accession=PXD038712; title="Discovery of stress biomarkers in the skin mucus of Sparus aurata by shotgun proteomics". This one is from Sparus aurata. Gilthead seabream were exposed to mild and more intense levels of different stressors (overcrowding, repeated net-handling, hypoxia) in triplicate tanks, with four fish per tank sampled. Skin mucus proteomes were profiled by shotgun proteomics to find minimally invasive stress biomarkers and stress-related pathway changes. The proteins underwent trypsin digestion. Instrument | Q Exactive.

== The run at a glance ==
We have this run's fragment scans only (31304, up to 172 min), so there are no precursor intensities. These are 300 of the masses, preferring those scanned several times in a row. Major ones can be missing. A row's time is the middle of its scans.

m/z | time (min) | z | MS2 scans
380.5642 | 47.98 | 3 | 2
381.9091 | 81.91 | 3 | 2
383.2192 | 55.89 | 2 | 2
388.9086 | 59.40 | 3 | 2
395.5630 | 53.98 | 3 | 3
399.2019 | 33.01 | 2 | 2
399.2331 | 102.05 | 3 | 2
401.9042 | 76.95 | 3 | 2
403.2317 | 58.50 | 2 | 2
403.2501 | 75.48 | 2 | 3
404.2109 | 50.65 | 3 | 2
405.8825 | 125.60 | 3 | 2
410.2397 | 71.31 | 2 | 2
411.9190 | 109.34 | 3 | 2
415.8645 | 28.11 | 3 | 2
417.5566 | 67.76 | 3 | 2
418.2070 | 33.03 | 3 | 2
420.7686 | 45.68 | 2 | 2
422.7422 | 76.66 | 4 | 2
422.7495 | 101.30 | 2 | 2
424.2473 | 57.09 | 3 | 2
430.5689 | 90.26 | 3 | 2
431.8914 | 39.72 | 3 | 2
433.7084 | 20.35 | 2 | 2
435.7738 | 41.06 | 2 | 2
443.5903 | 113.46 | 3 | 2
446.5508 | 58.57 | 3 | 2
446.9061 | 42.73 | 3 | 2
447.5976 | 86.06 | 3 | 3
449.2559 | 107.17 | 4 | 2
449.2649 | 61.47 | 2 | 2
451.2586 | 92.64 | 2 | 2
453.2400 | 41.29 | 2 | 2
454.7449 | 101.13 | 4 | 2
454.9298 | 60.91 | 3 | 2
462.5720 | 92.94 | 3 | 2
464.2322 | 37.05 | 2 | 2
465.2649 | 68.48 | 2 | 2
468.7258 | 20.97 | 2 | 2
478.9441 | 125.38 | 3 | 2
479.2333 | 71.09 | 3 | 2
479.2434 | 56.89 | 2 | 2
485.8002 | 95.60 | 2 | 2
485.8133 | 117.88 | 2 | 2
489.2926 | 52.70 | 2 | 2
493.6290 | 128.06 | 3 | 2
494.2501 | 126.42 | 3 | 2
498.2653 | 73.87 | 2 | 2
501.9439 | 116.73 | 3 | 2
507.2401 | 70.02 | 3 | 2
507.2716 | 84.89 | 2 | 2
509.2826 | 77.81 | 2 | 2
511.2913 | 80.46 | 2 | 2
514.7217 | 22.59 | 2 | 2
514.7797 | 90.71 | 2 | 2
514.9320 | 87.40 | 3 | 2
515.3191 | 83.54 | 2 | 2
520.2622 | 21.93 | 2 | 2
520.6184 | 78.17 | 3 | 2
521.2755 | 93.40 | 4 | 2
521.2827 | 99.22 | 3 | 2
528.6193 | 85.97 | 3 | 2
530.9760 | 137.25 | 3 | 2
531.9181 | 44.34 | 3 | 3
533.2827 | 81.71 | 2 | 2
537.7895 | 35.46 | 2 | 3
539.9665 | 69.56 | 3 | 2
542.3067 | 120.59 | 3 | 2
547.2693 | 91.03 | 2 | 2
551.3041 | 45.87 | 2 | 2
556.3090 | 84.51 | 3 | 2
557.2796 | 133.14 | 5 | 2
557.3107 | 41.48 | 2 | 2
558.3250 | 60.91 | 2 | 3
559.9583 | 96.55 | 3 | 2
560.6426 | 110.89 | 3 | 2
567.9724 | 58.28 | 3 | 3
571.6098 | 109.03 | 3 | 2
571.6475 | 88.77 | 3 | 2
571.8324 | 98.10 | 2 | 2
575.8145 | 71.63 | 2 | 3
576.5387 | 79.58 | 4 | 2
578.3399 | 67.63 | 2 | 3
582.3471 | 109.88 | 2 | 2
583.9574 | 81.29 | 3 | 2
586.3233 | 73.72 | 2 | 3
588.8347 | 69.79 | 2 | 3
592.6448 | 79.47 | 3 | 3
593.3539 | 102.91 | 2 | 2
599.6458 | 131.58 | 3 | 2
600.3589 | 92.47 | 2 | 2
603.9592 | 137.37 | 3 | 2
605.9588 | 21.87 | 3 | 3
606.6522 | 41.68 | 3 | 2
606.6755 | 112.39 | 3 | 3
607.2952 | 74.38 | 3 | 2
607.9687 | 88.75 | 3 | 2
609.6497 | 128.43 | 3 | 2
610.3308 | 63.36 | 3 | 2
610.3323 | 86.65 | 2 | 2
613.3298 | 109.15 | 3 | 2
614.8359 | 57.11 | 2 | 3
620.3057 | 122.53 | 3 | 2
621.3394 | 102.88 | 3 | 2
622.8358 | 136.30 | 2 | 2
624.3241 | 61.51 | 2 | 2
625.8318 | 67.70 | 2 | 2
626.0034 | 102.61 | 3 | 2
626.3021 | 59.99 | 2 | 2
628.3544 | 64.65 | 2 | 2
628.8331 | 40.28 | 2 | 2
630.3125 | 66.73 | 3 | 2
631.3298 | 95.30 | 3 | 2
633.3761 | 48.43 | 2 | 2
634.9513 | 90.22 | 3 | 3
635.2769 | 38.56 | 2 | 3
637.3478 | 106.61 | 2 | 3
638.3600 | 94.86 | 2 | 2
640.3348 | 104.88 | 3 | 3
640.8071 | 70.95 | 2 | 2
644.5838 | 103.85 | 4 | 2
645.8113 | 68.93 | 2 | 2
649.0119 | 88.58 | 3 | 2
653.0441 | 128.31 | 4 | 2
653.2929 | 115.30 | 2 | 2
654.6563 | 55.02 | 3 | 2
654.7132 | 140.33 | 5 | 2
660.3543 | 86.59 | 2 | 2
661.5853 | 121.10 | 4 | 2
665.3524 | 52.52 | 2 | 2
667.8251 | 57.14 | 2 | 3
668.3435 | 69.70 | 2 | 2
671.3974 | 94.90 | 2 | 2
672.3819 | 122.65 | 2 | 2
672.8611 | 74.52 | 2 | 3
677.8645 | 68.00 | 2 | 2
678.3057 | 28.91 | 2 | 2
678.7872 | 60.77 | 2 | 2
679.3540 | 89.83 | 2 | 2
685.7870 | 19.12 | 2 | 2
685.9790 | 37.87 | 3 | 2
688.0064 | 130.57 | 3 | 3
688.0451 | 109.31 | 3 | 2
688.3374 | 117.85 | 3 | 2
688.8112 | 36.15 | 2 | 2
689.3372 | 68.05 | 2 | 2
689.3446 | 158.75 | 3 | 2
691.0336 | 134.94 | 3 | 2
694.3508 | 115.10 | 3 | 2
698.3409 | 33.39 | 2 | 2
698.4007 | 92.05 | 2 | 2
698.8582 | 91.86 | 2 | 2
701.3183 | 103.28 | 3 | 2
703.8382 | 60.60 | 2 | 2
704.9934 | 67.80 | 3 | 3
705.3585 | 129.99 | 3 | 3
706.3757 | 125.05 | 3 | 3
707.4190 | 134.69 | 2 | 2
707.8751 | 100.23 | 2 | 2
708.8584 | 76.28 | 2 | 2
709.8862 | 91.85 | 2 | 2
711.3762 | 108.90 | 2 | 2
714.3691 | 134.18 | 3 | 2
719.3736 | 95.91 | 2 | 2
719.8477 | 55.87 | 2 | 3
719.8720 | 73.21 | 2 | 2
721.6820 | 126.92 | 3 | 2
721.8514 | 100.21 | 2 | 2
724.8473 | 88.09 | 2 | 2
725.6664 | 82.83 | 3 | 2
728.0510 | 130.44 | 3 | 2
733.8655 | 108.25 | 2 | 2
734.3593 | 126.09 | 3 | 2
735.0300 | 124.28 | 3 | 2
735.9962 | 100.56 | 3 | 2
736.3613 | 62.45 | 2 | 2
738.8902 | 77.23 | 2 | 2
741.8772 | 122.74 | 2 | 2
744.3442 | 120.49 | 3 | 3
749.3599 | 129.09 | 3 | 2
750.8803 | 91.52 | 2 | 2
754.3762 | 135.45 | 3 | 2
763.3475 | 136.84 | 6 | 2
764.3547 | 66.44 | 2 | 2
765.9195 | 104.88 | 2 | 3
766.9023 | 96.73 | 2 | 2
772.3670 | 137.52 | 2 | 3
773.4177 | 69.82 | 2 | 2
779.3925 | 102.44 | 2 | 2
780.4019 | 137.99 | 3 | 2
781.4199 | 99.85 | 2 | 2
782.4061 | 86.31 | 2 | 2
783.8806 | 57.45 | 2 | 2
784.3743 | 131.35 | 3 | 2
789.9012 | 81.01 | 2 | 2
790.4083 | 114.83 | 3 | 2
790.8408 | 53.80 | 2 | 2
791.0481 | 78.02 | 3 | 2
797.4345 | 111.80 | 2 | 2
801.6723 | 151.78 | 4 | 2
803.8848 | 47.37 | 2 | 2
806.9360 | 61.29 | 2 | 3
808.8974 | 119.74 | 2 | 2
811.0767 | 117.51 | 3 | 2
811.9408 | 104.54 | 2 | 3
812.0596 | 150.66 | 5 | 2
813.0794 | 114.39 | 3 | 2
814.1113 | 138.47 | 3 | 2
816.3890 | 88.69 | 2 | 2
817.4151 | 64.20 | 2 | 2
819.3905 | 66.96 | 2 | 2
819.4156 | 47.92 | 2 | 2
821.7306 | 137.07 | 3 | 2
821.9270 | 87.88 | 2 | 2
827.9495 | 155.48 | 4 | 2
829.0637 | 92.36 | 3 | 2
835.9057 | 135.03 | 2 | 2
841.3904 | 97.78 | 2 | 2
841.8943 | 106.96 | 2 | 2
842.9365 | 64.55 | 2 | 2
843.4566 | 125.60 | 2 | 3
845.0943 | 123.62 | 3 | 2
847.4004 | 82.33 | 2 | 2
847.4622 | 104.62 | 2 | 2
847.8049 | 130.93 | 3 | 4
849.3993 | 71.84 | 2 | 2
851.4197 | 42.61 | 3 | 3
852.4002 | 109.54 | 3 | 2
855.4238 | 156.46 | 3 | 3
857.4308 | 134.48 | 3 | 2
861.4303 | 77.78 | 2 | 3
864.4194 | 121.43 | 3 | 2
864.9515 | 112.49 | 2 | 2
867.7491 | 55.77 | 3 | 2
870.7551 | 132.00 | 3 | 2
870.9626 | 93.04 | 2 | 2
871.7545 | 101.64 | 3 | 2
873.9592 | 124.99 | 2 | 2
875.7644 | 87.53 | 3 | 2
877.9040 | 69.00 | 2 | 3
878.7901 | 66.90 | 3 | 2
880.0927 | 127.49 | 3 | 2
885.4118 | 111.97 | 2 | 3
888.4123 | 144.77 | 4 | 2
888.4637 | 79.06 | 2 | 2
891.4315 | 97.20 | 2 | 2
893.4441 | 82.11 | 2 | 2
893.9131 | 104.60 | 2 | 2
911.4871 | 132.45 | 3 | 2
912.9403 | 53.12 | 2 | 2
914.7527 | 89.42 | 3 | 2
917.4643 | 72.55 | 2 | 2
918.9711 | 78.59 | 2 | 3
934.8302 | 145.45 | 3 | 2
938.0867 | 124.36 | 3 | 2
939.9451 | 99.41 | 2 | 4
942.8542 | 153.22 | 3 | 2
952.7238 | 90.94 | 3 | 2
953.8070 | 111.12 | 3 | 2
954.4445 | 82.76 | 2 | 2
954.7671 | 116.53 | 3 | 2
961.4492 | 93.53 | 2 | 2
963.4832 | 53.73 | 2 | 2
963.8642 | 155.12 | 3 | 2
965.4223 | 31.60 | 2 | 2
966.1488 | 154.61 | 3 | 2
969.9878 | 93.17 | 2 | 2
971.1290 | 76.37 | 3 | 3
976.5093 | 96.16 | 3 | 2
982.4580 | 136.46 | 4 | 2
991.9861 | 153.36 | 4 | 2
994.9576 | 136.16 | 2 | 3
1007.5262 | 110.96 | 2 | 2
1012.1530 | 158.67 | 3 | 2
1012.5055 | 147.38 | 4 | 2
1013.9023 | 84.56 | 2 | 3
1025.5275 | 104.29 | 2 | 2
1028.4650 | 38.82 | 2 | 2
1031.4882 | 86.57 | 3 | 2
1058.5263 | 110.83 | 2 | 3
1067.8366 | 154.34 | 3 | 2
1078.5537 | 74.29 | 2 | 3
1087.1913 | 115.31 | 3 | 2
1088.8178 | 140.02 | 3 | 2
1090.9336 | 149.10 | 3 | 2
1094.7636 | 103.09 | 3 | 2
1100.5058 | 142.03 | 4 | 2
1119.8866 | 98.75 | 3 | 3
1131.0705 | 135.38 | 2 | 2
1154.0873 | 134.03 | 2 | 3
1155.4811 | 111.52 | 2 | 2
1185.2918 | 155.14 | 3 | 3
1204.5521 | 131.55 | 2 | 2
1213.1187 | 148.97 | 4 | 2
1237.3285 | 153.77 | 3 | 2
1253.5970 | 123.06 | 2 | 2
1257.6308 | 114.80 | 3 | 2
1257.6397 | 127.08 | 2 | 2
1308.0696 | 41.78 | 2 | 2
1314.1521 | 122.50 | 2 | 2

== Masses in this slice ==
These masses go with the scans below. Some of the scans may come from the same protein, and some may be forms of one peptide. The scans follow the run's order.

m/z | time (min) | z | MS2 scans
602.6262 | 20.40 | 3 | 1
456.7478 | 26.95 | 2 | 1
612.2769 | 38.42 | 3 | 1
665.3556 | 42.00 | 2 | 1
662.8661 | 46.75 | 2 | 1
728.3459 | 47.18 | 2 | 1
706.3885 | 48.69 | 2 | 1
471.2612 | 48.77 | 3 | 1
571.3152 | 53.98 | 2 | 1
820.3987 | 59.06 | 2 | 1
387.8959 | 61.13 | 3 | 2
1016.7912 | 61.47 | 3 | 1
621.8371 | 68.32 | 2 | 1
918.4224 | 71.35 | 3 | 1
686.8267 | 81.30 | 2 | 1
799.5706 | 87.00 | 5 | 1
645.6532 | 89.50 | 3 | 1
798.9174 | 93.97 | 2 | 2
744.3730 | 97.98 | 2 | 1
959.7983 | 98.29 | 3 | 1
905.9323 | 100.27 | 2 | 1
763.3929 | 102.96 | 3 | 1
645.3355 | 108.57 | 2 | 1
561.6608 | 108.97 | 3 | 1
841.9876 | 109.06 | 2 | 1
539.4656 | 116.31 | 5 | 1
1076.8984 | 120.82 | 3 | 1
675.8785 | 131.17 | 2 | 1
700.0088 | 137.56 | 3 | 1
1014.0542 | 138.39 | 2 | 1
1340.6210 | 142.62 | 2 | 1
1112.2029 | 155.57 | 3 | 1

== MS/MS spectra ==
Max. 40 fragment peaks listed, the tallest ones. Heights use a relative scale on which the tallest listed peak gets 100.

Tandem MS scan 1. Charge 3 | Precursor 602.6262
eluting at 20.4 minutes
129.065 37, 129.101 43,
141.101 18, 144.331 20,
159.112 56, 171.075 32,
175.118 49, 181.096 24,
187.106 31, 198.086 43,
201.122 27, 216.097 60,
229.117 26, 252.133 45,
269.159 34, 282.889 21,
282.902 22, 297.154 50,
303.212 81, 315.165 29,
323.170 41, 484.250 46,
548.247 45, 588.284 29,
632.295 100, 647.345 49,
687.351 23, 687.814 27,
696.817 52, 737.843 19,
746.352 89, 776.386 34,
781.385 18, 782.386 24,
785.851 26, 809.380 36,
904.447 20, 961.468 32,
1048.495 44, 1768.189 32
Annotation: 129.065 b2 | 159.112 SV-CO internal | 175.118 y1 | 187.106 SV internal | 198.086 b3-H2O | 201.122 VE-CO internal | 216.097 b3 | 229.117 VE internal | 297.154 b4-H2O | 303.212 y2 | 315.165 b4 | 632.295 y12++ | 647.345 y6 | 687.814 y13-H2O++ | 696.817 y13++ | 737.843 y14-NH3++ | 746.352 y14++ | 776.386 y7 | 904.447 y8 | 961.468 y9 | 1048.495 y10
Best hit: GASVVESQSGQESAADKR
Reliability: secure
Lower-ranked matches: nothing close

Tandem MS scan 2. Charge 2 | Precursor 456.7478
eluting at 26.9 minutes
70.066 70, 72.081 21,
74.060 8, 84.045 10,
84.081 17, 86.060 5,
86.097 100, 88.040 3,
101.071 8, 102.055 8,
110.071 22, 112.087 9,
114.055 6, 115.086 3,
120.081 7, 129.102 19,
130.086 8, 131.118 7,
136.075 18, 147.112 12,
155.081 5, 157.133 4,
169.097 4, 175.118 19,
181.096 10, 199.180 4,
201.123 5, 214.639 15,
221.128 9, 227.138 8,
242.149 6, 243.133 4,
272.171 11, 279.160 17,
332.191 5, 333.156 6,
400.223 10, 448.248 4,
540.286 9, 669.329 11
Annotation: 70.066 imm. P | 84.045 imm. E-H2O | 86.060 a1 | 86.097 imm. L/I | 102.055 imm. E | 112.087 imm. R-NH3 | 114.055 b1 | 175.118 y1 | 227.138 b2 | 243.133 LE internal | 272.171 y2 | 279.160 y4++ | 400.223 y6++ | 540.286 y4-NH3 | 669.329 y5-NH3
Best hit: [Acetyl]-ALEERPR
Reliability: secure
Lower-ranked matches: nothing close

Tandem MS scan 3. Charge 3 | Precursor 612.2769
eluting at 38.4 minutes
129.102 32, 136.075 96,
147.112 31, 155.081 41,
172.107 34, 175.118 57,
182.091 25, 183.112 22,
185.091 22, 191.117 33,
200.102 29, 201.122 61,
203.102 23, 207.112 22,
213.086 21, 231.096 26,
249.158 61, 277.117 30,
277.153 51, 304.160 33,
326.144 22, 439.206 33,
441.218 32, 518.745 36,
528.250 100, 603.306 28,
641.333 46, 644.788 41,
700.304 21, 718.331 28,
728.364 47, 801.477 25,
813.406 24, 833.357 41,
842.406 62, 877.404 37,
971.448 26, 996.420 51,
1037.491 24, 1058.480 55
Annotation: 172.107 a2 | 175.118 y1 | 182.091 b2-H2O | 200.102 b2 | 304.160 y2 | 441.218 y3 | 528.250 y4 | 641.333 y5 | 644.788 y11++ | 700.304 y12-H2O++ | 728.364 y6 | 842.406 y7 | 971.448 y8 | 1058.480 y9
Best hit: QAAFETESENSLSHER
Reliability: secure
Lower-ranked matches: nothing close
Probably co-isolated: EVYDDAVEER [z=2] - 603.306 y5 | 718.331 y6 | 833.357 y7 | 996.420 y8

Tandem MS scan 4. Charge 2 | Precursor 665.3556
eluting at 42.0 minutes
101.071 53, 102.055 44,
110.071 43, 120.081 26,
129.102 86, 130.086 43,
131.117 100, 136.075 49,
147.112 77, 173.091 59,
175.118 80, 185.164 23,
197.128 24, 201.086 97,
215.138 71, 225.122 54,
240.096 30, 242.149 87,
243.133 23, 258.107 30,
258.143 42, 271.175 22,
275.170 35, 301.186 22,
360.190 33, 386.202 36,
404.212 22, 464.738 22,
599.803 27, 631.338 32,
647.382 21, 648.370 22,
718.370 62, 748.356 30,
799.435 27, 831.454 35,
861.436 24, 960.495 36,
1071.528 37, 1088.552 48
Annotation: 101.071 imm. Q | 102.055 imm. E | 129.102 y1-H2O | 130.086 y1-NH3 | 147.112 y1 | 225.122 b2-NH3 | 242.149 b2 | 258.143 y2-NH3 | 275.170 y2 | 386.202 y3-H2O | 404.212 y3 | 599.803 y10-H2O++ | 631.338 y5 | 718.370 y6 | 831.454 y7 | 960.495 y8 | 1071.528 y9-NH3 | 1088.552 y9
Best hit: LQQELSNIEQK
Reliability: secure
Lower-ranked matches: nothing close

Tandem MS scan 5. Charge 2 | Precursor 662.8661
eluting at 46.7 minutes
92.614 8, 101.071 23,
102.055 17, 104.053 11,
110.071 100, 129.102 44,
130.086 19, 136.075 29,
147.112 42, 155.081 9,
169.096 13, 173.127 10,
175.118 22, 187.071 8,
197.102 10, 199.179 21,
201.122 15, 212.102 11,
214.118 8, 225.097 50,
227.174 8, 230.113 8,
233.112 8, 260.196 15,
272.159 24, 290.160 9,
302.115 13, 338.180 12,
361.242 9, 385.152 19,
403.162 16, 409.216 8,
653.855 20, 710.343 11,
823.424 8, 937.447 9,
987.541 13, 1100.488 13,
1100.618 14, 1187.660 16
Annotation: 101.071 imm. Q | 102.055 imm. E | 110.071 imm. H | 129.102 y1-H2O | 130.086 y1-NH3 | 147.112 y1 | 173.127 SI-CO internal | 197.102 a2 | 201.122 SI internal | 225.097 b2 | 260.196 y2 | 272.159 SIA internal | 338.180 b3 | 409.216 b4 | 653.855 prec-H2O++ | 710.343 b7 | 823.424 b8 | 987.541 y9 | 1100.618 y10 | 1187.660 y11
Best hit: HSIATAEINQLK
Reliability: secure
Lower-ranked matches: nothing close

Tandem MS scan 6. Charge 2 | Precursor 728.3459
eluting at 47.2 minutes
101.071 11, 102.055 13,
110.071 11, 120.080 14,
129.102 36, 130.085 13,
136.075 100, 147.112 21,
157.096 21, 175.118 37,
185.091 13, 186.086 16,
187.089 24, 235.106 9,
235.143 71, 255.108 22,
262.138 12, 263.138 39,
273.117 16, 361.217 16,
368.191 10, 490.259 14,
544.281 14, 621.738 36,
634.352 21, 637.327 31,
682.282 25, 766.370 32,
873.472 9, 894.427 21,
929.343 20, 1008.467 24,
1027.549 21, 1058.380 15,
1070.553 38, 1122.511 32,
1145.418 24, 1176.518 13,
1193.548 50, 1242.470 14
Annotation: 101.071 imm. Q | 102.055 imm. E | 120.080 imm. F | 136.075 imm. Y | 175.118 y1 | 186.086 AN internal | 235.106 YA internal | 235.143 a2 | 263.138 b2 | 361.217 y3 | 490.259 y4 | 637.327 y5 | 766.370 y6 | 894.427 y7 | 1008.467 y8 | 1122.511 y9 | 1176.518 y10-NH3 | 1193.548 y10
Best hit: VYANNQEFESVR
Reliability: secure
Lower-ranked matches: nothing close

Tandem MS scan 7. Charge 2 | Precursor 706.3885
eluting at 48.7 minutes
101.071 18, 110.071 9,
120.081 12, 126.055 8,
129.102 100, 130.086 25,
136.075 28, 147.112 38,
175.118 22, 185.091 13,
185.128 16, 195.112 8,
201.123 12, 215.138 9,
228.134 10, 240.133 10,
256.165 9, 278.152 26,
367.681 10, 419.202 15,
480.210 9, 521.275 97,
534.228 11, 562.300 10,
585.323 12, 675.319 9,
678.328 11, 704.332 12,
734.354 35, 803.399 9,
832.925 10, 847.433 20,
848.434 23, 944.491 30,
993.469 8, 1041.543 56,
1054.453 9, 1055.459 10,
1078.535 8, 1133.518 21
Annotation: 101.071 imm. Q | 136.075 imm. Y | 175.118 y1 | 215.138 a2 | 367.681 y7++ | 521.275 y10++ | 585.323 y11++ | 734.354 y7 | 847.433 y8 | 944.491 y9 | 1041.543 y10
Best hit: LEKPPLPGYGQGR
Reliability: secure
Lower-ranked matches: nothing close

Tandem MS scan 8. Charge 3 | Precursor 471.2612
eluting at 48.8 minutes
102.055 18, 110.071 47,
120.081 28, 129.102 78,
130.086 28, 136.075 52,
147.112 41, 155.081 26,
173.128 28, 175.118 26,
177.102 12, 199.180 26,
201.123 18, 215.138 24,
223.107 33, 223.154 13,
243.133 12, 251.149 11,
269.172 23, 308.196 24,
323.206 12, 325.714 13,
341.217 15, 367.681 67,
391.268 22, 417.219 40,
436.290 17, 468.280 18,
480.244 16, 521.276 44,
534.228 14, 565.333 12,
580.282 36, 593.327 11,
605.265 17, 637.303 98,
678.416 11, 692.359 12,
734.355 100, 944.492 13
The same neutral mass as scan 7, at another charge and at about the same time. Shared peaks include that scan's y1, y7, y7++, y9 and y10++.
Annotation: 102.055 imm. E | 136.075 imm. Y | 155.081 PG internal | 175.118 y1 | 215.138 a2 | 243.133 b2 | 308.196 PPL internal | 323.206 KPP internal | 367.681 y7++ | 417.219 y4 | 436.290 KPPL internal | 468.280 b4 | 521.276 y10++ | 565.333 b5 | 580.282 y5 | 637.303 y6 | 678.416 b6 | 734.355 y7 | 944.492 y9
Best hit: LEKPPLPGYGQGR
Reliability: secure
Lower-ranked matches: nothing close

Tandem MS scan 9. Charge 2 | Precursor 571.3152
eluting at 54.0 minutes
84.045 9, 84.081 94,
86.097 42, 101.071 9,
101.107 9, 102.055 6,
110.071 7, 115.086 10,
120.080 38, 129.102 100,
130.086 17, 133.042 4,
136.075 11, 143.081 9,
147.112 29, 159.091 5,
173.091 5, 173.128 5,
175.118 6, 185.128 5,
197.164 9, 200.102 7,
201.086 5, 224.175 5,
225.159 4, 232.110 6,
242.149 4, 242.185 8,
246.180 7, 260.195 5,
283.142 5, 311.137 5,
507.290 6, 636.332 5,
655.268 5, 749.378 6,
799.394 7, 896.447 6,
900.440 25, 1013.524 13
Annotation: 84.045 imm. E-H2O | 84.081 imm. K-NH3 | 86.097 imm. L/I | 101.107 a1 | 102.055 imm. E | 120.080 imm. F | 129.102 y1-H2O | 130.086 y1-NH3 | 136.075 imm. Y | 147.112 y1 | 224.175 b2-H2O | 225.159 b2-NH3 | 242.185 b2 | 246.180 y2 | 507.290 y4 | 636.332 y5 | 749.378 b6 | 799.394 y6 | 896.447 b7 | 900.440 y7 | 1013.524 y8
Best hit: KLTYENFVK
Reliability: secure
Lower-ranked matches: nothing close

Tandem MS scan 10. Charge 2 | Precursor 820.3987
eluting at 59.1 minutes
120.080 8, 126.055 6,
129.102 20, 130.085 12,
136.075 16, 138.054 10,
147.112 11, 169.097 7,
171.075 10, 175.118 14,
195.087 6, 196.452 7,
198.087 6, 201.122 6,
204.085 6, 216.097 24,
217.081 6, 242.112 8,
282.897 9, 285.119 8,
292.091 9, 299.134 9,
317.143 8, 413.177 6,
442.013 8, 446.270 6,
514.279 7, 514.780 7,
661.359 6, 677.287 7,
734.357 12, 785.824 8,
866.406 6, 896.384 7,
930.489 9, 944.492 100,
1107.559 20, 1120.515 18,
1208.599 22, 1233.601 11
Annotation: -
Best hit: no confident match

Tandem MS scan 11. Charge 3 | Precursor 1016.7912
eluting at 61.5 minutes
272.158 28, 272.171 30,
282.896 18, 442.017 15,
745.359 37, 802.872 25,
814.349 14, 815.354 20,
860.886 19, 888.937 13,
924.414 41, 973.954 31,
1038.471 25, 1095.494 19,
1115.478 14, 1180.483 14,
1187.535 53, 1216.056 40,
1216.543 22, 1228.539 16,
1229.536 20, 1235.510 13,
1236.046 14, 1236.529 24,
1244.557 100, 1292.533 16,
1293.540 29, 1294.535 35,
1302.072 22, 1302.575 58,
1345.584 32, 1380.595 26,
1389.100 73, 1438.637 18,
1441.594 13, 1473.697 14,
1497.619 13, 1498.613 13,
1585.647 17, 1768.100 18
Annotation: 272.158 b3 | 745.359 y13++ | 802.872 y14++ | 924.414 y16++ | 973.954 y17++ | 1038.471 y18++ | 1095.494 y19++ | 1187.535 y21++ | 1216.056 y22++ | 1236.046 y23-NH3++ | 1244.557 y23++ | 1293.540 y24-NH3++ | 1302.072 y24++ | 1302.575 y24++ 13C | 1345.584 y25++ | 1380.595 y26-NH3++ | 1389.100 y26++ | 1438.637 y27++
Best hit: TAVSSDGGPSNEVQDDGRSQEEEGSLLER
Reliability: probable
Lower-ranked matches: nothing close

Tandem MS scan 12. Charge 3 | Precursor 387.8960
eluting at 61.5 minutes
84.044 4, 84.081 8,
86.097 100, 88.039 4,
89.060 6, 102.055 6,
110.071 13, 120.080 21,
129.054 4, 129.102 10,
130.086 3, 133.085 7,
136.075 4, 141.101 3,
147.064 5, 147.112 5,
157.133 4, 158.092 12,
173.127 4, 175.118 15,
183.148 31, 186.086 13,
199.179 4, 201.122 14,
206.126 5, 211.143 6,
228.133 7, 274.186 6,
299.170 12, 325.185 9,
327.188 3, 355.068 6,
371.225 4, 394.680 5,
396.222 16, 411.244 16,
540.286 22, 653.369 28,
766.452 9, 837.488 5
Annotation: 84.044 imm. E-H2O | 86.097 imm. L/I | 102.055 imm. E | 110.071 imm. H | 158.092 y1-NH3 | 175.118 y1 | 183.148 a2 | 186.086 NA internal | 206.126 y3++ | 211.143 b2 | 228.133 IN internal | 274.186 y2 | 299.170 INA internal | 325.185 b3 | 327.188 y5++ | 396.222 b4 | 411.244 y3 | 540.286 y4 | 653.369 y5 | 766.452 y6 | 837.488 y7
Best hit: PINAIIEHVR
Reliability: secure
Lower-ranked matches: nothing close

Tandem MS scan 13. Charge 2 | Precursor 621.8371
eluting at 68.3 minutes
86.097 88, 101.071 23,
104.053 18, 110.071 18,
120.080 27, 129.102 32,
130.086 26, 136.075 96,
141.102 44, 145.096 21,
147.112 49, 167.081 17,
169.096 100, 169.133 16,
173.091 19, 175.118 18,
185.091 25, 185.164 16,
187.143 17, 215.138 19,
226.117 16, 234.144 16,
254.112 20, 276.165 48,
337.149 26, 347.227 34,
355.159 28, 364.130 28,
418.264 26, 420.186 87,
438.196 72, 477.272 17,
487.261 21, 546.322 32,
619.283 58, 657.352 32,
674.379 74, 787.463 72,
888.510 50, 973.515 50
Annotation: 86.097 imm. L/I | 101.071 imm. Q | 129.102 y1-H2O | 130.086 y1-NH3 | 145.096 AT-CO internal | 147.112 y1 | 173.091 AT internal | 187.143 TL-CO internal | 215.138 TL internal | 226.117 a3 | 254.112 b3 | 337.149 b4-H2O | 347.227 y3 | 355.159 b4 | 418.264 y4 | 438.196 b5-H2O | 546.322 y5 | 657.352 y6-NH3 | 674.379 y6 | 787.463 y7 | 888.510 y8
Best hit: [Gln->pyro-Glu]-QAATTLQQASLK
Reliability: secure
Lower-ranked matches: nothing close

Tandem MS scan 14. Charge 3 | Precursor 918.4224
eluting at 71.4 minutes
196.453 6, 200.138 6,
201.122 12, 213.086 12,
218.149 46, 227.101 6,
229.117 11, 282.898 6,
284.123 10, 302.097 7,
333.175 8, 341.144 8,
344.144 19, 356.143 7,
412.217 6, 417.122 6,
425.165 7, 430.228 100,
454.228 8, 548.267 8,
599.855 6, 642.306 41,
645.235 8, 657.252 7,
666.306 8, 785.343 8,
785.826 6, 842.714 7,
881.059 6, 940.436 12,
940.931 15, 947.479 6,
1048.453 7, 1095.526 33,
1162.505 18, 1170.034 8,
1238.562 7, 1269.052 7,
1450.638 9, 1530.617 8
Annotation: 200.138 y2-H2O | 201.122 a2 | 213.086 PD internal | 218.149 y2 | 227.101 PE internal | 229.117 b2 | 284.123 PDA internal | 302.097 DDA internal | 333.175 y3 | 341.144 PEN internal | 344.144 b3 | 356.143 PEE internal | 412.217 y4-H2O | 417.122 DDAD internal | 425.165 PDPD internal | 430.228 y4 | 454.228 PENI internal | 548.267 y10++ | 642.306 y6 | 645.235 b6 | 657.252 PEEWD internal | 666.306 PENIPD internal | 785.343 PEEWDK internal | 940.436 y16++ | 940.931 y16++ 13C | 1095.526 y10 | 1162.505 b20++ | 1170.034 y20++ | 1530.617 b13
Best hit: IDDADDTKPEEWDKPENIPDPDAK
Reliability: probable
Lower-ranked matches: nothing close

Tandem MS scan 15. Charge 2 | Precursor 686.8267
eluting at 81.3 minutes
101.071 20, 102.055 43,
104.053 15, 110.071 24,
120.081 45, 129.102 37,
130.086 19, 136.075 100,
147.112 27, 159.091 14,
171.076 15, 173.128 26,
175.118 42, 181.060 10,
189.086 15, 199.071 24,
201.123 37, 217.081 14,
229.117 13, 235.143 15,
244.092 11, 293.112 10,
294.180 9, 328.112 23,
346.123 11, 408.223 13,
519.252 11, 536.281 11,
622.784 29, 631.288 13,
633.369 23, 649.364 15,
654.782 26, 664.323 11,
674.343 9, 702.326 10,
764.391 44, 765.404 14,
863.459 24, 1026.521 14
Annotation: 101.071 imm. Q | 102.055 a1 | 120.081 imm. F | 129.102 y1-H2O | 130.086 y1-NH3 | 136.075 imm. Y | 147.112 y1 | 189.086 a2 | 199.071 b2-H2O | 201.123 DI-CO internal | 217.081 b2 | 229.117 DI internal | 293.112 EY internal | 294.180 y2 | 328.112 b3-H2O | 346.123 b3 | 408.223 y3 | 519.252 y4-NH3 | 536.281 y4 | 649.364 y5 | 764.391 y6 | 863.459 y7 | 1026.521 y8
Best hit: ESEYVDIQNFK as its M+1 isotope
Reliability: secure
Lower-ranked matches: nothing close

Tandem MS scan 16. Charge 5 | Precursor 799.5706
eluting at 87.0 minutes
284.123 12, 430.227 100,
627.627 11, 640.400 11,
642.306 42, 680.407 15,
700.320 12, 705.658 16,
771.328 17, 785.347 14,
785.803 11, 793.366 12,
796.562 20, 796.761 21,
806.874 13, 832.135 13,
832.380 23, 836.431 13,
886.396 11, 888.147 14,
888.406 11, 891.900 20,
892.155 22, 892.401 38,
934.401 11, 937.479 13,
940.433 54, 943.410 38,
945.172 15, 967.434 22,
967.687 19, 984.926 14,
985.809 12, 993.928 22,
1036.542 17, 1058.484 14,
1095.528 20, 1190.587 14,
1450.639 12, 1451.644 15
Against scan 14, this peptide measures about 1240.57 Da heavier. Recurring here: scan 14's y4, y6, y10 and y16++.
Annotation: 284.123 PDA internal | 430.227 y4 | 642.306 y6 | 705.658 b18+++ | 771.328 b6 | 785.347 PEEWDK internal | 891.900 y15++ | 892.401 y15++ 13C | 934.401 b16-H2O++ | 940.433 y16++ | 943.410 b16++ | 984.926 b17-H2O++ | 993.928 b17++ | 1095.528 y10
Best hit: KPEDWDDRAKIDDADDTKPEEWDKPENIPDPDAK
Reliability: uncertain
Lower-ranked matches: nothing close

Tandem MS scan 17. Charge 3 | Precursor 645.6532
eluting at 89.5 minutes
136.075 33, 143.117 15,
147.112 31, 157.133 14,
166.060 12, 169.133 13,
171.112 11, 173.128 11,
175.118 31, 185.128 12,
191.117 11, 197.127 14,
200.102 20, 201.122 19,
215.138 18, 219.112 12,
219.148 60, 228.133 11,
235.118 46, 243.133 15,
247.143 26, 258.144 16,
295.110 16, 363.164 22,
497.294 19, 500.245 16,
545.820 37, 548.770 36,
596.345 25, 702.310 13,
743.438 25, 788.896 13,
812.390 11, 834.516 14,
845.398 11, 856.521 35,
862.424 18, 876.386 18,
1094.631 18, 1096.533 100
Annotation: 136.075 imm. Y | 175.118 y1 | 219.148 a2 | 247.143 b2 | 363.164 AQY internal | 500.245 y8++ | 548.770 y9++ | 845.398 y7-NH3 | 862.424 y7 | 1096.533 y9
Best hit: VFAQYMVPHNLETTER
Reliability: probable
Lower-ranked matches: nothing close

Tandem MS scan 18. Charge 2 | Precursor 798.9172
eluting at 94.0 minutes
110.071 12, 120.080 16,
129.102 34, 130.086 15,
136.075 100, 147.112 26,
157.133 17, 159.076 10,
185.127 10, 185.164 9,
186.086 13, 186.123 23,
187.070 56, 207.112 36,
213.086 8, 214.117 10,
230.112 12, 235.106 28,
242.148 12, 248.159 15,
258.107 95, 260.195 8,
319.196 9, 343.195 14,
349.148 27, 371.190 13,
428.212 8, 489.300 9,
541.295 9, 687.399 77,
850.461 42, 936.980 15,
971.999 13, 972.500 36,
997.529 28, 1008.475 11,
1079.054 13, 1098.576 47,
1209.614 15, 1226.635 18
Annotation: 120.080 imm. F | 129.102 y1-H2O | 130.086 y1-NH3 | 136.075 imm. Y | 147.112 y1 | 157.133 AL-CO internal | 159.076 a2 | 185.127 AL internal | 187.070 b2 | 230.112 a3 | 242.148 LQ internal | 258.107 b3 | 260.195 y2 | 343.195 a4 | 371.190 b4 | 428.212 PTGTA internal | 489.300 y5 | 541.295 PTGTAL internal | 687.399 y7 | 850.461 y8 | 997.529 y9 | 1098.576 y10 | 1209.614 y11-NH3 | 1226.635 y11
Best hit: GEALQTFYPTGTALK
Reliability: secure
Lower-ranked matches: nothing close

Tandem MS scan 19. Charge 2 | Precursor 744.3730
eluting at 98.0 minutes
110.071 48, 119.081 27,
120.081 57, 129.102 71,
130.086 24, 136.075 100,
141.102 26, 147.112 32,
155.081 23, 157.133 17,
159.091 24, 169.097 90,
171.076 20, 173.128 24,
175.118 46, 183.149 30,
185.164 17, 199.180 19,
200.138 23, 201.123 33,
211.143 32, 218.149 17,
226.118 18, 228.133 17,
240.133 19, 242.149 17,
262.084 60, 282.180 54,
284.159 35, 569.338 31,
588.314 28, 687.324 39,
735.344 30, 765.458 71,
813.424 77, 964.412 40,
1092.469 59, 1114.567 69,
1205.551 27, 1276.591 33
Annotation: 120.081 imm. F | 136.075 imm. Y | 175.118 y1 | 183.149 a2 | 211.143 b2 | 282.180 b3 | 687.324 y11++ | 735.344 y5 | 964.412 y7 | 1092.469 y8 | 1205.551 y9 | 1276.591 y10
Best hit: IPAIQNDFSYYR as its M+1 isotope
Reliability: secure
Lower-ranked matches: nothing close

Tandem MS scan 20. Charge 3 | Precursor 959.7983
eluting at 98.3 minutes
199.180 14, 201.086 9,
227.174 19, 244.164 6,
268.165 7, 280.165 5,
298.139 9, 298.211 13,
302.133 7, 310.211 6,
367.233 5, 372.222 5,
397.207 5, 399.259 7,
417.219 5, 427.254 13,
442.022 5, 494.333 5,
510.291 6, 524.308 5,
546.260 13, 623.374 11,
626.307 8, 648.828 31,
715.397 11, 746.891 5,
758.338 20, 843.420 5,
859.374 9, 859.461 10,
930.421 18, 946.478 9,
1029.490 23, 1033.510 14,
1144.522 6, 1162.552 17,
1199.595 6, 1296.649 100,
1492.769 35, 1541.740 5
Annotation: 244.164 y2 | 302.133 b3 | 397.207 b4-H2O | 715.397 y7 | 946.478 y10 | 1033.510 y11 | 1162.552 y12
Best hit: TAELSSSPSLSPSLGDSVESSGSPSLSSPK
Reliability: uncertain
Lower-ranked matches: nothing close
Probably co-isolated: LIAEPVPGIVATPDEGNAR [z=2] - 227.174 b2 | 298.211 b3 | 417.219 y4 | 427.254 b4 | 524.308 b5 | 546.260 y5 | 623.374 b6 | 758.338 y7 | 930.421 y9 | 1029.490 y10 | 1199.595 y12 | 1296.649 y13 | 1492.769 y15

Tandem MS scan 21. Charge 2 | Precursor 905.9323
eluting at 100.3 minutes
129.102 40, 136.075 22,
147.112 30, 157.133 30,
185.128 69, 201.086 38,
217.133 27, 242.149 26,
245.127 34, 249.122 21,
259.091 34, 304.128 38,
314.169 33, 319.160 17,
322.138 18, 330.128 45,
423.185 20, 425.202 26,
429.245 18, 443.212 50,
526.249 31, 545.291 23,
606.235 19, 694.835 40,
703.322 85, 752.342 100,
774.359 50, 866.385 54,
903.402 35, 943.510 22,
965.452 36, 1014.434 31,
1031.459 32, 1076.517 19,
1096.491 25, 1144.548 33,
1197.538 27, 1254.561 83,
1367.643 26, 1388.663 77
Annotation: 129.102 y1-H2O | 147.112 y1 | 304.128 b3-H2O | 319.160 y3 | 322.138 b3 | 423.185 b4 | 694.835 y13++ | 703.322 y7 | 774.359 y8 | 903.402 y9 | 1014.434 y10-NH3 | 1031.459 y10 | 1144.548 y11 | 1388.663 y13
Best hit: SSFTPFLQEAPSAEGDK
Reliability: secure
Lower-ranked matches: nothing close

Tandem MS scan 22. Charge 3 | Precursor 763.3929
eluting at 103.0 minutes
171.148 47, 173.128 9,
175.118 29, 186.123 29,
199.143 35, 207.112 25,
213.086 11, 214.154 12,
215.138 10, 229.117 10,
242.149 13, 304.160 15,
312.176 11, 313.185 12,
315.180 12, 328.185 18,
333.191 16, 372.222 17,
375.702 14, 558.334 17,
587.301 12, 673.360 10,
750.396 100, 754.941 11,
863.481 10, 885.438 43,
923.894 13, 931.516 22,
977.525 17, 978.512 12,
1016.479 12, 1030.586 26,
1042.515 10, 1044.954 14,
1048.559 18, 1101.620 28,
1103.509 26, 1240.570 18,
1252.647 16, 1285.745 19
Annotation: 175.118 y1 | 186.123 b2 | 207.112 b4-NH3++ | 312.176 y2 | 315.180 b3-H2O | 333.191 b3 | 375.702 y6++ | 750.396 y6 | 863.481 y7 | 977.525 y8 | 1048.559 y9 | 1252.647 y11
Best hit: GKFPDATGYVGFANLPNQVHR
Reliability: probable
Lower-ranked matches: nothing close
Probably co-isolated: VVELMEMSQHSMPDDALQAR [z=3] - 199.143 b2 | 328.185 b3 | 558.334 y5 | 673.360 y6 | 885.438 y8 | 1016.479 y9 | 1103.509 y10 | 1240.570 y11

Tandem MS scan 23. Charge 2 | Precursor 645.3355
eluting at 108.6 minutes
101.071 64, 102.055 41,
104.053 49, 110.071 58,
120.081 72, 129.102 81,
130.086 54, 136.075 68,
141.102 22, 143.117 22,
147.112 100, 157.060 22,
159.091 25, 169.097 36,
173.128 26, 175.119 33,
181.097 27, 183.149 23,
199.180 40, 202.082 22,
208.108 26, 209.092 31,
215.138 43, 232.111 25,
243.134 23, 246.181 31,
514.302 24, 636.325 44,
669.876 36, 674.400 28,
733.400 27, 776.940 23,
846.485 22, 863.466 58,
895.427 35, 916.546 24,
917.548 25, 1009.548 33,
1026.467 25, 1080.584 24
Annotation: 101.071 a1 | 102.055 imm. E | 104.053 imm. M | 120.081 imm. F | 129.102 y1-H2O | 130.086 y1-NH3 | 147.112 y1 | 208.108 b2-H2O | 209.092 b2-NH3 | 246.181 y2 | 636.325 prec-H2O++ | 863.466 y7 | 895.427 b8-H2O | 1026.467 b9-H2O
Best hit: QPSNPFLEMVK
Reliability: probable
Lower-ranked matches: nothing close

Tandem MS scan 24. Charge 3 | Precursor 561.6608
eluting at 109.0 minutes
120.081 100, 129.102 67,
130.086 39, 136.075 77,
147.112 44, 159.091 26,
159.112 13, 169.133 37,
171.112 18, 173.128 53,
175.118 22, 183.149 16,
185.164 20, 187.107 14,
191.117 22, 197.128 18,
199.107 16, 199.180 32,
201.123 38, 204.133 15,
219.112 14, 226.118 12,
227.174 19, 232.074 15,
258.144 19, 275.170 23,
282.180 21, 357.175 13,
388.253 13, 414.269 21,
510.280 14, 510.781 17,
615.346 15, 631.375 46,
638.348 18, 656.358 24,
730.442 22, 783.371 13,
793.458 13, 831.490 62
Annotation: 129.102 y1-H2O | 130.086 y1-NH3 | 147.112 y1 | 173.128 a2 | 201.123 b2 | 258.144 y2-NH3 | 275.170 y2 | 282.180 b3-H2O | 357.175 LDQ internal | 388.253 y3 | 631.375 y6 | 638.348 b6-H2O | 656.358 b6 | 730.442 y7 | 831.490 y8
Best hit: LSVLDQPVTVATAIQK
Reliability: secure
Lower-ranked matches: nothing close

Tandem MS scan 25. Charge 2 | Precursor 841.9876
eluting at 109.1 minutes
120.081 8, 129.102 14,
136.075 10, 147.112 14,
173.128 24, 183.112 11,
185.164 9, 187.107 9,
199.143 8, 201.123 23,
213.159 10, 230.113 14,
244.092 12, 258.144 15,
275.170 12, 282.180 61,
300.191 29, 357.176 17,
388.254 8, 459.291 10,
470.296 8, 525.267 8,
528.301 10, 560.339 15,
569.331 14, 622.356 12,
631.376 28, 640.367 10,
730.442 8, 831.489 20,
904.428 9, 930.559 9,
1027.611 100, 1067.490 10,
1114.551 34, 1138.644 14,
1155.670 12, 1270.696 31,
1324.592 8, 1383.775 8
Same neutral mass as scan 24, at another charge and at about the same time. The peaks in common include that scan's b2, y1, y2, y3, y6, y7 and y8.
Annotation: 129.102 y1-H2O | 147.112 y1 | 173.128 a2 | 183.112 b2-H2O | 185.164 VL-CO internal | 187.107 SV internal | 201.123 b2 | 213.159 VL internal | 244.092 DQ internal | 258.144 y2-NH3 | 275.170 y2 | 282.180 b3-H2O | 300.191 b3 | 357.176 LDQ internal | 388.254 y3 | 459.291 y4 | 528.301 b5 | 560.339 y5 | 569.331 y11-H2O++ | 631.376 y6 | 730.442 y7 | 831.489 y8 | 930.559 y9 | 1027.611 y10 | 1138.644 y11-NH3 | 1155.670 y11 | 1270.696 y12 | 1383.775 y13
Best hit: LSVLDQPVTVATAIQK
Reliability: secure
Lower-ranked matches: nothing close

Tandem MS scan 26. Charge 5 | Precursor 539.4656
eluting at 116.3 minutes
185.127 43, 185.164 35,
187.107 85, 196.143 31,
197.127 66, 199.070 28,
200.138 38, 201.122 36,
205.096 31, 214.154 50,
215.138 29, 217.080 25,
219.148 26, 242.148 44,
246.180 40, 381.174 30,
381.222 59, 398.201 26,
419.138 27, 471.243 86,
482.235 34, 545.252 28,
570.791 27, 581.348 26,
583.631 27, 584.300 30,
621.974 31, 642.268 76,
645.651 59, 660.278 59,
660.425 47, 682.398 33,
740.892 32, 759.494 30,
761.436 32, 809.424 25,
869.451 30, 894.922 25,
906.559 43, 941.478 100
Annotation: 214.154 a2 | 242.148 b2 | 246.180 y2 | 381.222 y6++ | 398.201 b4-H2O | 419.138 SSED internal | 545.252 b5 | 570.791 y9++ | 583.631 y14+++ | 621.974 y15+++ | 642.268 b6-H2O | 645.651 y16+++ | 660.278 b6 | 740.892 y12++ | 761.436 y6 | 809.424 y13++
Best hit: QISSEDVADMHNILSEYHQHIVK
Reliability: secure
Lower-ranked matches: nothing close

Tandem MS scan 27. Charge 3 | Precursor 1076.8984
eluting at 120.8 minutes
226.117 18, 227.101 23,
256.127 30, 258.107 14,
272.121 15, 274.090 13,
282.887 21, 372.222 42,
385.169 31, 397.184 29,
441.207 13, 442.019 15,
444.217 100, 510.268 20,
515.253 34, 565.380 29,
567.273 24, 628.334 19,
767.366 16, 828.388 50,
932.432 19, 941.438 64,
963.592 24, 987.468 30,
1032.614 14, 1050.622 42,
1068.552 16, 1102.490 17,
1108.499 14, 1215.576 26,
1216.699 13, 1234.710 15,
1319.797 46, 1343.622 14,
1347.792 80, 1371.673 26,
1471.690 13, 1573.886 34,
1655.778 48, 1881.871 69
Annotation: 226.117 APG internal | 227.101 PE internal | 272.121 SPS internal | 441.207 PSQQ internal | 444.217 y4 | 515.253 y5 | 565.380 b5 | 628.334 y6 | 828.388 y15++ | 932.432 y17-H2O++ | 941.438 y17++ | 963.592 b9 | 987.468 y9 | 1032.614 b10-H2O | 1050.622 b10 | 1102.490 y10 | 1215.576 y11 | 1216.699 b12-H2O | 1234.710 b12 | 1319.797 a13 | 1343.622 y12 | 1347.792 b13 | 1471.690 y13 | 1573.886 b15 | 1655.778 y15 | 1881.871 y17
Best hit: IRPVVPSTLSPSIPEPSQQLDTEELAPGDR
Reliability: probable
Lower-ranked matches: nothing close

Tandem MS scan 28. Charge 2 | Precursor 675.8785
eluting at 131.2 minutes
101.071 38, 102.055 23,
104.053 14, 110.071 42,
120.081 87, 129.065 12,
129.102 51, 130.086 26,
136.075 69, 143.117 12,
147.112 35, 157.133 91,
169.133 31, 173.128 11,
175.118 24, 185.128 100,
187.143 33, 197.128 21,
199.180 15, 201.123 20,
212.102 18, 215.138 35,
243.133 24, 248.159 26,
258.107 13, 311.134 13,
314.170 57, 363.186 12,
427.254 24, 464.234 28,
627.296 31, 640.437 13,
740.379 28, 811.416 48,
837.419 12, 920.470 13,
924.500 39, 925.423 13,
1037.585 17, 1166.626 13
Annotation: 102.055 imm. E | 129.102 y1-H2O | 130.086 y1-NH3 | 136.075 imm. Y | 147.112 y1 | 157.133 a2 | 185.128 b2 | 215.138 LE-CO internal | 243.133 LE internal | 248.159 y2 | 314.170 b3 | 363.186 y3 | 427.254 b4 | 464.234 y4 | 627.296 y5 | 740.379 y6 | 811.416 y7 | 924.500 y8 | 1037.585 y9 | 1166.626 y10
Best hit: ALEILALYTDTK
Reliability: secure
Lower-ranked matches: nothing close

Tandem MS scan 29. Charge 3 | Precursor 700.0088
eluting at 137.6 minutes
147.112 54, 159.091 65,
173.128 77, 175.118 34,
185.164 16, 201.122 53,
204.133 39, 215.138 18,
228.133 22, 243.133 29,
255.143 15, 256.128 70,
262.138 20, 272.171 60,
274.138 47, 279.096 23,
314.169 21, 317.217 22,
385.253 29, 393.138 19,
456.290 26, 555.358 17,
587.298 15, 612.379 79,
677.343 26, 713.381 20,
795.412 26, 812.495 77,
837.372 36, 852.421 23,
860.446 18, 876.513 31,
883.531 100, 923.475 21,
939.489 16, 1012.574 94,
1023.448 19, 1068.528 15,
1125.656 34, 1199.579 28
Annotation: 147.112 y1 | 159.091 imm. W | 795.412 y6 | 852.421 y7
Best hit: MSAATVAVQGSGWGWLGYEK
Reliability: uncertain
Lower-ranked matches: nothing close

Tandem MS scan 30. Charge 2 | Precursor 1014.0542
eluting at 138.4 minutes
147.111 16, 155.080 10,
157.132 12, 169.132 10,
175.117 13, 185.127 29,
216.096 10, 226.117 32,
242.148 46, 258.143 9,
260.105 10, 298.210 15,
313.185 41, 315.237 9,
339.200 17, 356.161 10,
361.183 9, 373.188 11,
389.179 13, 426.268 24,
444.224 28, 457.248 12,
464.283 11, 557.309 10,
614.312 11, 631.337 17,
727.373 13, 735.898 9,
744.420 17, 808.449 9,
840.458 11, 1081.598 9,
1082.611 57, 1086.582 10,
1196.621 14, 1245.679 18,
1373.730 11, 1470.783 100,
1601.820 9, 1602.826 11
Annotation: 147.111 y1 | 155.080 PG internal | 157.132 a2 | 185.127 b2 | 226.117 PQ internal | 242.148 IQ internal | 258.143 y2-NH3 | 260.105 QM internal | 298.210 b3 | 313.185 AIQ internal | 339.200 PQL internal | 373.188 IQM internal | 389.179 YPQ internal | 426.268 b4 | 444.224 AIQM internal | 557.309 b5 | 614.312 y5-NH3 | 631.337 y5 | 735.898 y13++ | 744.420 y6 | 1082.611 y9 | 1245.679 y10 | 1373.730 y12 | 1470.783 y13 | 1601.820 y14 | 1602.826 y14 13C
Best hit: IAIQMPGAYPQLIQLDQK
Reliability: secure
Lower-ranked matches: nothing close

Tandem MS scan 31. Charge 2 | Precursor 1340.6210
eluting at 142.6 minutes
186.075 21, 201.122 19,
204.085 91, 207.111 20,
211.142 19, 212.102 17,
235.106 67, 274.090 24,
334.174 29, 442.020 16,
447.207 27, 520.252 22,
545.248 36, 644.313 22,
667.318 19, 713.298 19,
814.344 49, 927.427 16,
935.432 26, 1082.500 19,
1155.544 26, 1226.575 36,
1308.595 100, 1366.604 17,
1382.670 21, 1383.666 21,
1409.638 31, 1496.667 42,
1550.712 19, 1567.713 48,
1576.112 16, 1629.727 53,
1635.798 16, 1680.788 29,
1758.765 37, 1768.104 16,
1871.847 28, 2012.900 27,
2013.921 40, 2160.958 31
Annotation: 713.298 y6 | 814.344 y7 | 927.427 y8 | 1155.544 y10 | 1226.575 y11 | 1382.670 y13 | 1383.666 y13 13C | 1629.727 y15 | 1758.765 y16 | 1871.847 y17
Best hit: GEVSSTTFLESC[Carbamidomethyl]GVADLITTC[Carbamidomethyl]YGGR
Reliability: probable
Lower-ranked matches: nothing close
Probably co-isolated: YAVWFGGSMLASTPEFYQVC[Carbamidomethyl]HTK [z=2] - 235.106 b2 | 334.174 b3 | 520.252 b4 | 545.248 y4 | 644.313 y5 | 667.318 b5 | 935.432 y7 | 1082.500 y8 | 1308.595 y10 | 1409.638 y11 | 1496.667 y12 | 1567.713 y13 | 1680.788 y14 | 2012.900 y18

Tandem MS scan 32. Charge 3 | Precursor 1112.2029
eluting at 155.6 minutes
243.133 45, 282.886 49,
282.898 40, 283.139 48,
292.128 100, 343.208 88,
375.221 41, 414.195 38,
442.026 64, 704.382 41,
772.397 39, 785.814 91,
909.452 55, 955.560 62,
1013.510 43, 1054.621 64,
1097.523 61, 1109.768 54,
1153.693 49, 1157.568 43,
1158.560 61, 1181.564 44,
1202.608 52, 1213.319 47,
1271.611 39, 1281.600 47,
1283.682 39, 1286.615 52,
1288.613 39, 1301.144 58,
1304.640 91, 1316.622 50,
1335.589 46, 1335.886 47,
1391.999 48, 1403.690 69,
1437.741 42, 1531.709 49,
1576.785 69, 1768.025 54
Annotation: -
Best hit: no reliable match

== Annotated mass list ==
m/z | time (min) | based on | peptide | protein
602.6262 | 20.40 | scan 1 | GASVVESQSGQESAADKR | ppp1r9ala
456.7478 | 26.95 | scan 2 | [Acetyl]-ALEERPR | APAF1
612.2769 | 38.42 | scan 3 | QAAFETESENSLSHER | ELMO3
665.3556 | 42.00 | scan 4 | LQQELSNIEQK | AKAP9
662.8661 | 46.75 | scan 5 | HSIATAEINQLK | ppp1r9ala
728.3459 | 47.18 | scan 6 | VYANNQEFESVR | USP47
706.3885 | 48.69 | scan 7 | LEKPPLPGYGQGR | nif3l1
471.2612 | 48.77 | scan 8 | LEKPPLPGYGQGR | nif3l1
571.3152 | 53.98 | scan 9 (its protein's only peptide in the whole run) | KLTYENFVK | Leukocyte elastase inhibitor (A0A671Z2S9) (rests on one peptide)
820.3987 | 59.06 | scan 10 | unlabelled | -
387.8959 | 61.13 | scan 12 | PINAIIEHVR | SND1
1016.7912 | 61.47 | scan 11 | TAVSSDGGPSNEVQDDGRSQEEEGSLLER | AKAP9
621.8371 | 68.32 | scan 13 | [Gln->pyro-Glu]-QAATTLQQASLK | HSPA9
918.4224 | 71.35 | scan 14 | IDDADDTKPEEWDKPENIPDPDAK | calr3b
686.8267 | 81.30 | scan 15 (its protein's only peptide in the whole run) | ESEYVDIQNFK as its M+1 isotope | OCRL (rests on one peptide)
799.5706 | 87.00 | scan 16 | KPEDWDDRAKIDDADDTKPEEWDKPENIPDPDAK (uncertain) | calr3b, if the peptide is right
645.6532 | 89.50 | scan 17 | VFAQYMVPHNLETTER | PDS5B
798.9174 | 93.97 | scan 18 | GEALQTFYPTGTALK | APAF1
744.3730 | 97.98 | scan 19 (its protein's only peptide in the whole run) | IPAIQNDFSYYR as its M+1 isotope | CYRIA (rests on one peptide)
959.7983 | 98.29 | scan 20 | TAELSSSPSLSPSLGDSVESSGSPSLSSPK (uncertain) | ppp1r9ala, if the peptide is right
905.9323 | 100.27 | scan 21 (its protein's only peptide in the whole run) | SSFTPFLQEAPSAEGDK | CA5B (rests on one peptide)
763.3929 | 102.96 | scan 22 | GKFPDATGYVGFANLPNQVHR | Zgc:63587 (A0A671TJX2)
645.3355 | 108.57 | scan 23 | QPSNPFLEMVK | PDS5B
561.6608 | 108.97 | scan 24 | LSVLDQPVTVATAIQK | nif3l1
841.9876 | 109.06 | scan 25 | LSVLDQPVTVATAIQK | nif3l1
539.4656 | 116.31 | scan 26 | QISSEDVADMHNILSEYHQHIVK | PIP4K2C
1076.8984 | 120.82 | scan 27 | IRPVVPSTLSPSIPEPSQQLDTEELAPGDR | cyldl
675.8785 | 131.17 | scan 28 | ALEILALYTDTK | APAF1
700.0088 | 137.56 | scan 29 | MSAATVAVQGSGWGWLGYEK (uncertain) | Mn-SOD, if the peptide is right
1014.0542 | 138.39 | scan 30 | IAIQMPGAYPQLIQLDQK | ELMO3
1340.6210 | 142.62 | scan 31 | GEVSSTTFLESC[Carbamidomethyl]GVADLITTC[Carbamidomethyl]YGGR | Glycerol-3-phosphate dehydrogenase [NAD(+)] (A0A671WUQ5)
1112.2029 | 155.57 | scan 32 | unlabelled | -

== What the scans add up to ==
- Scans 1 and 5: 2 peptides of Neurabin-1 (ppp1r9ala, A0A671YJA8). These scans cover residues 857-868 and 987-1004 of its 1459 residues. Scan 20 may belong here too.
- Scans 2, 18 and 28: 3 peptides of Apoptotic protease-activating factor 1 (APAF1, A0A671VQ00). These scans cover residues 2-8, 295-306 and 1198-1212 of its 1239 residues.
- Scans 3 and 30: 2 peptides of Engulfment and cell motility 3 (ELMO3, A0A671UVL0). These scans cover residues 10-27 and 317-332 of its 715 residues.
- Scans 4 and 11: 2 peptides of A-kinase anchoring protein 9 (AKAP9, A0A671W395). These scans cover residues 1445-1455 and 2242-2270 of its 2590 residues.
- Scans 7, 8, 24 and 25: 2 peptides of NIF3-like protein 1 (nif3l1, A0A671YGQ0). These scans cover residues 288-316 of its 425 residues.
- Scans 17 and 23: 2 peptides of PDS5 cohesin associated factor B (PDS5B, A0A671XSJ4). These scans cover residues 458-473 and 592-602 of its 1406 residues.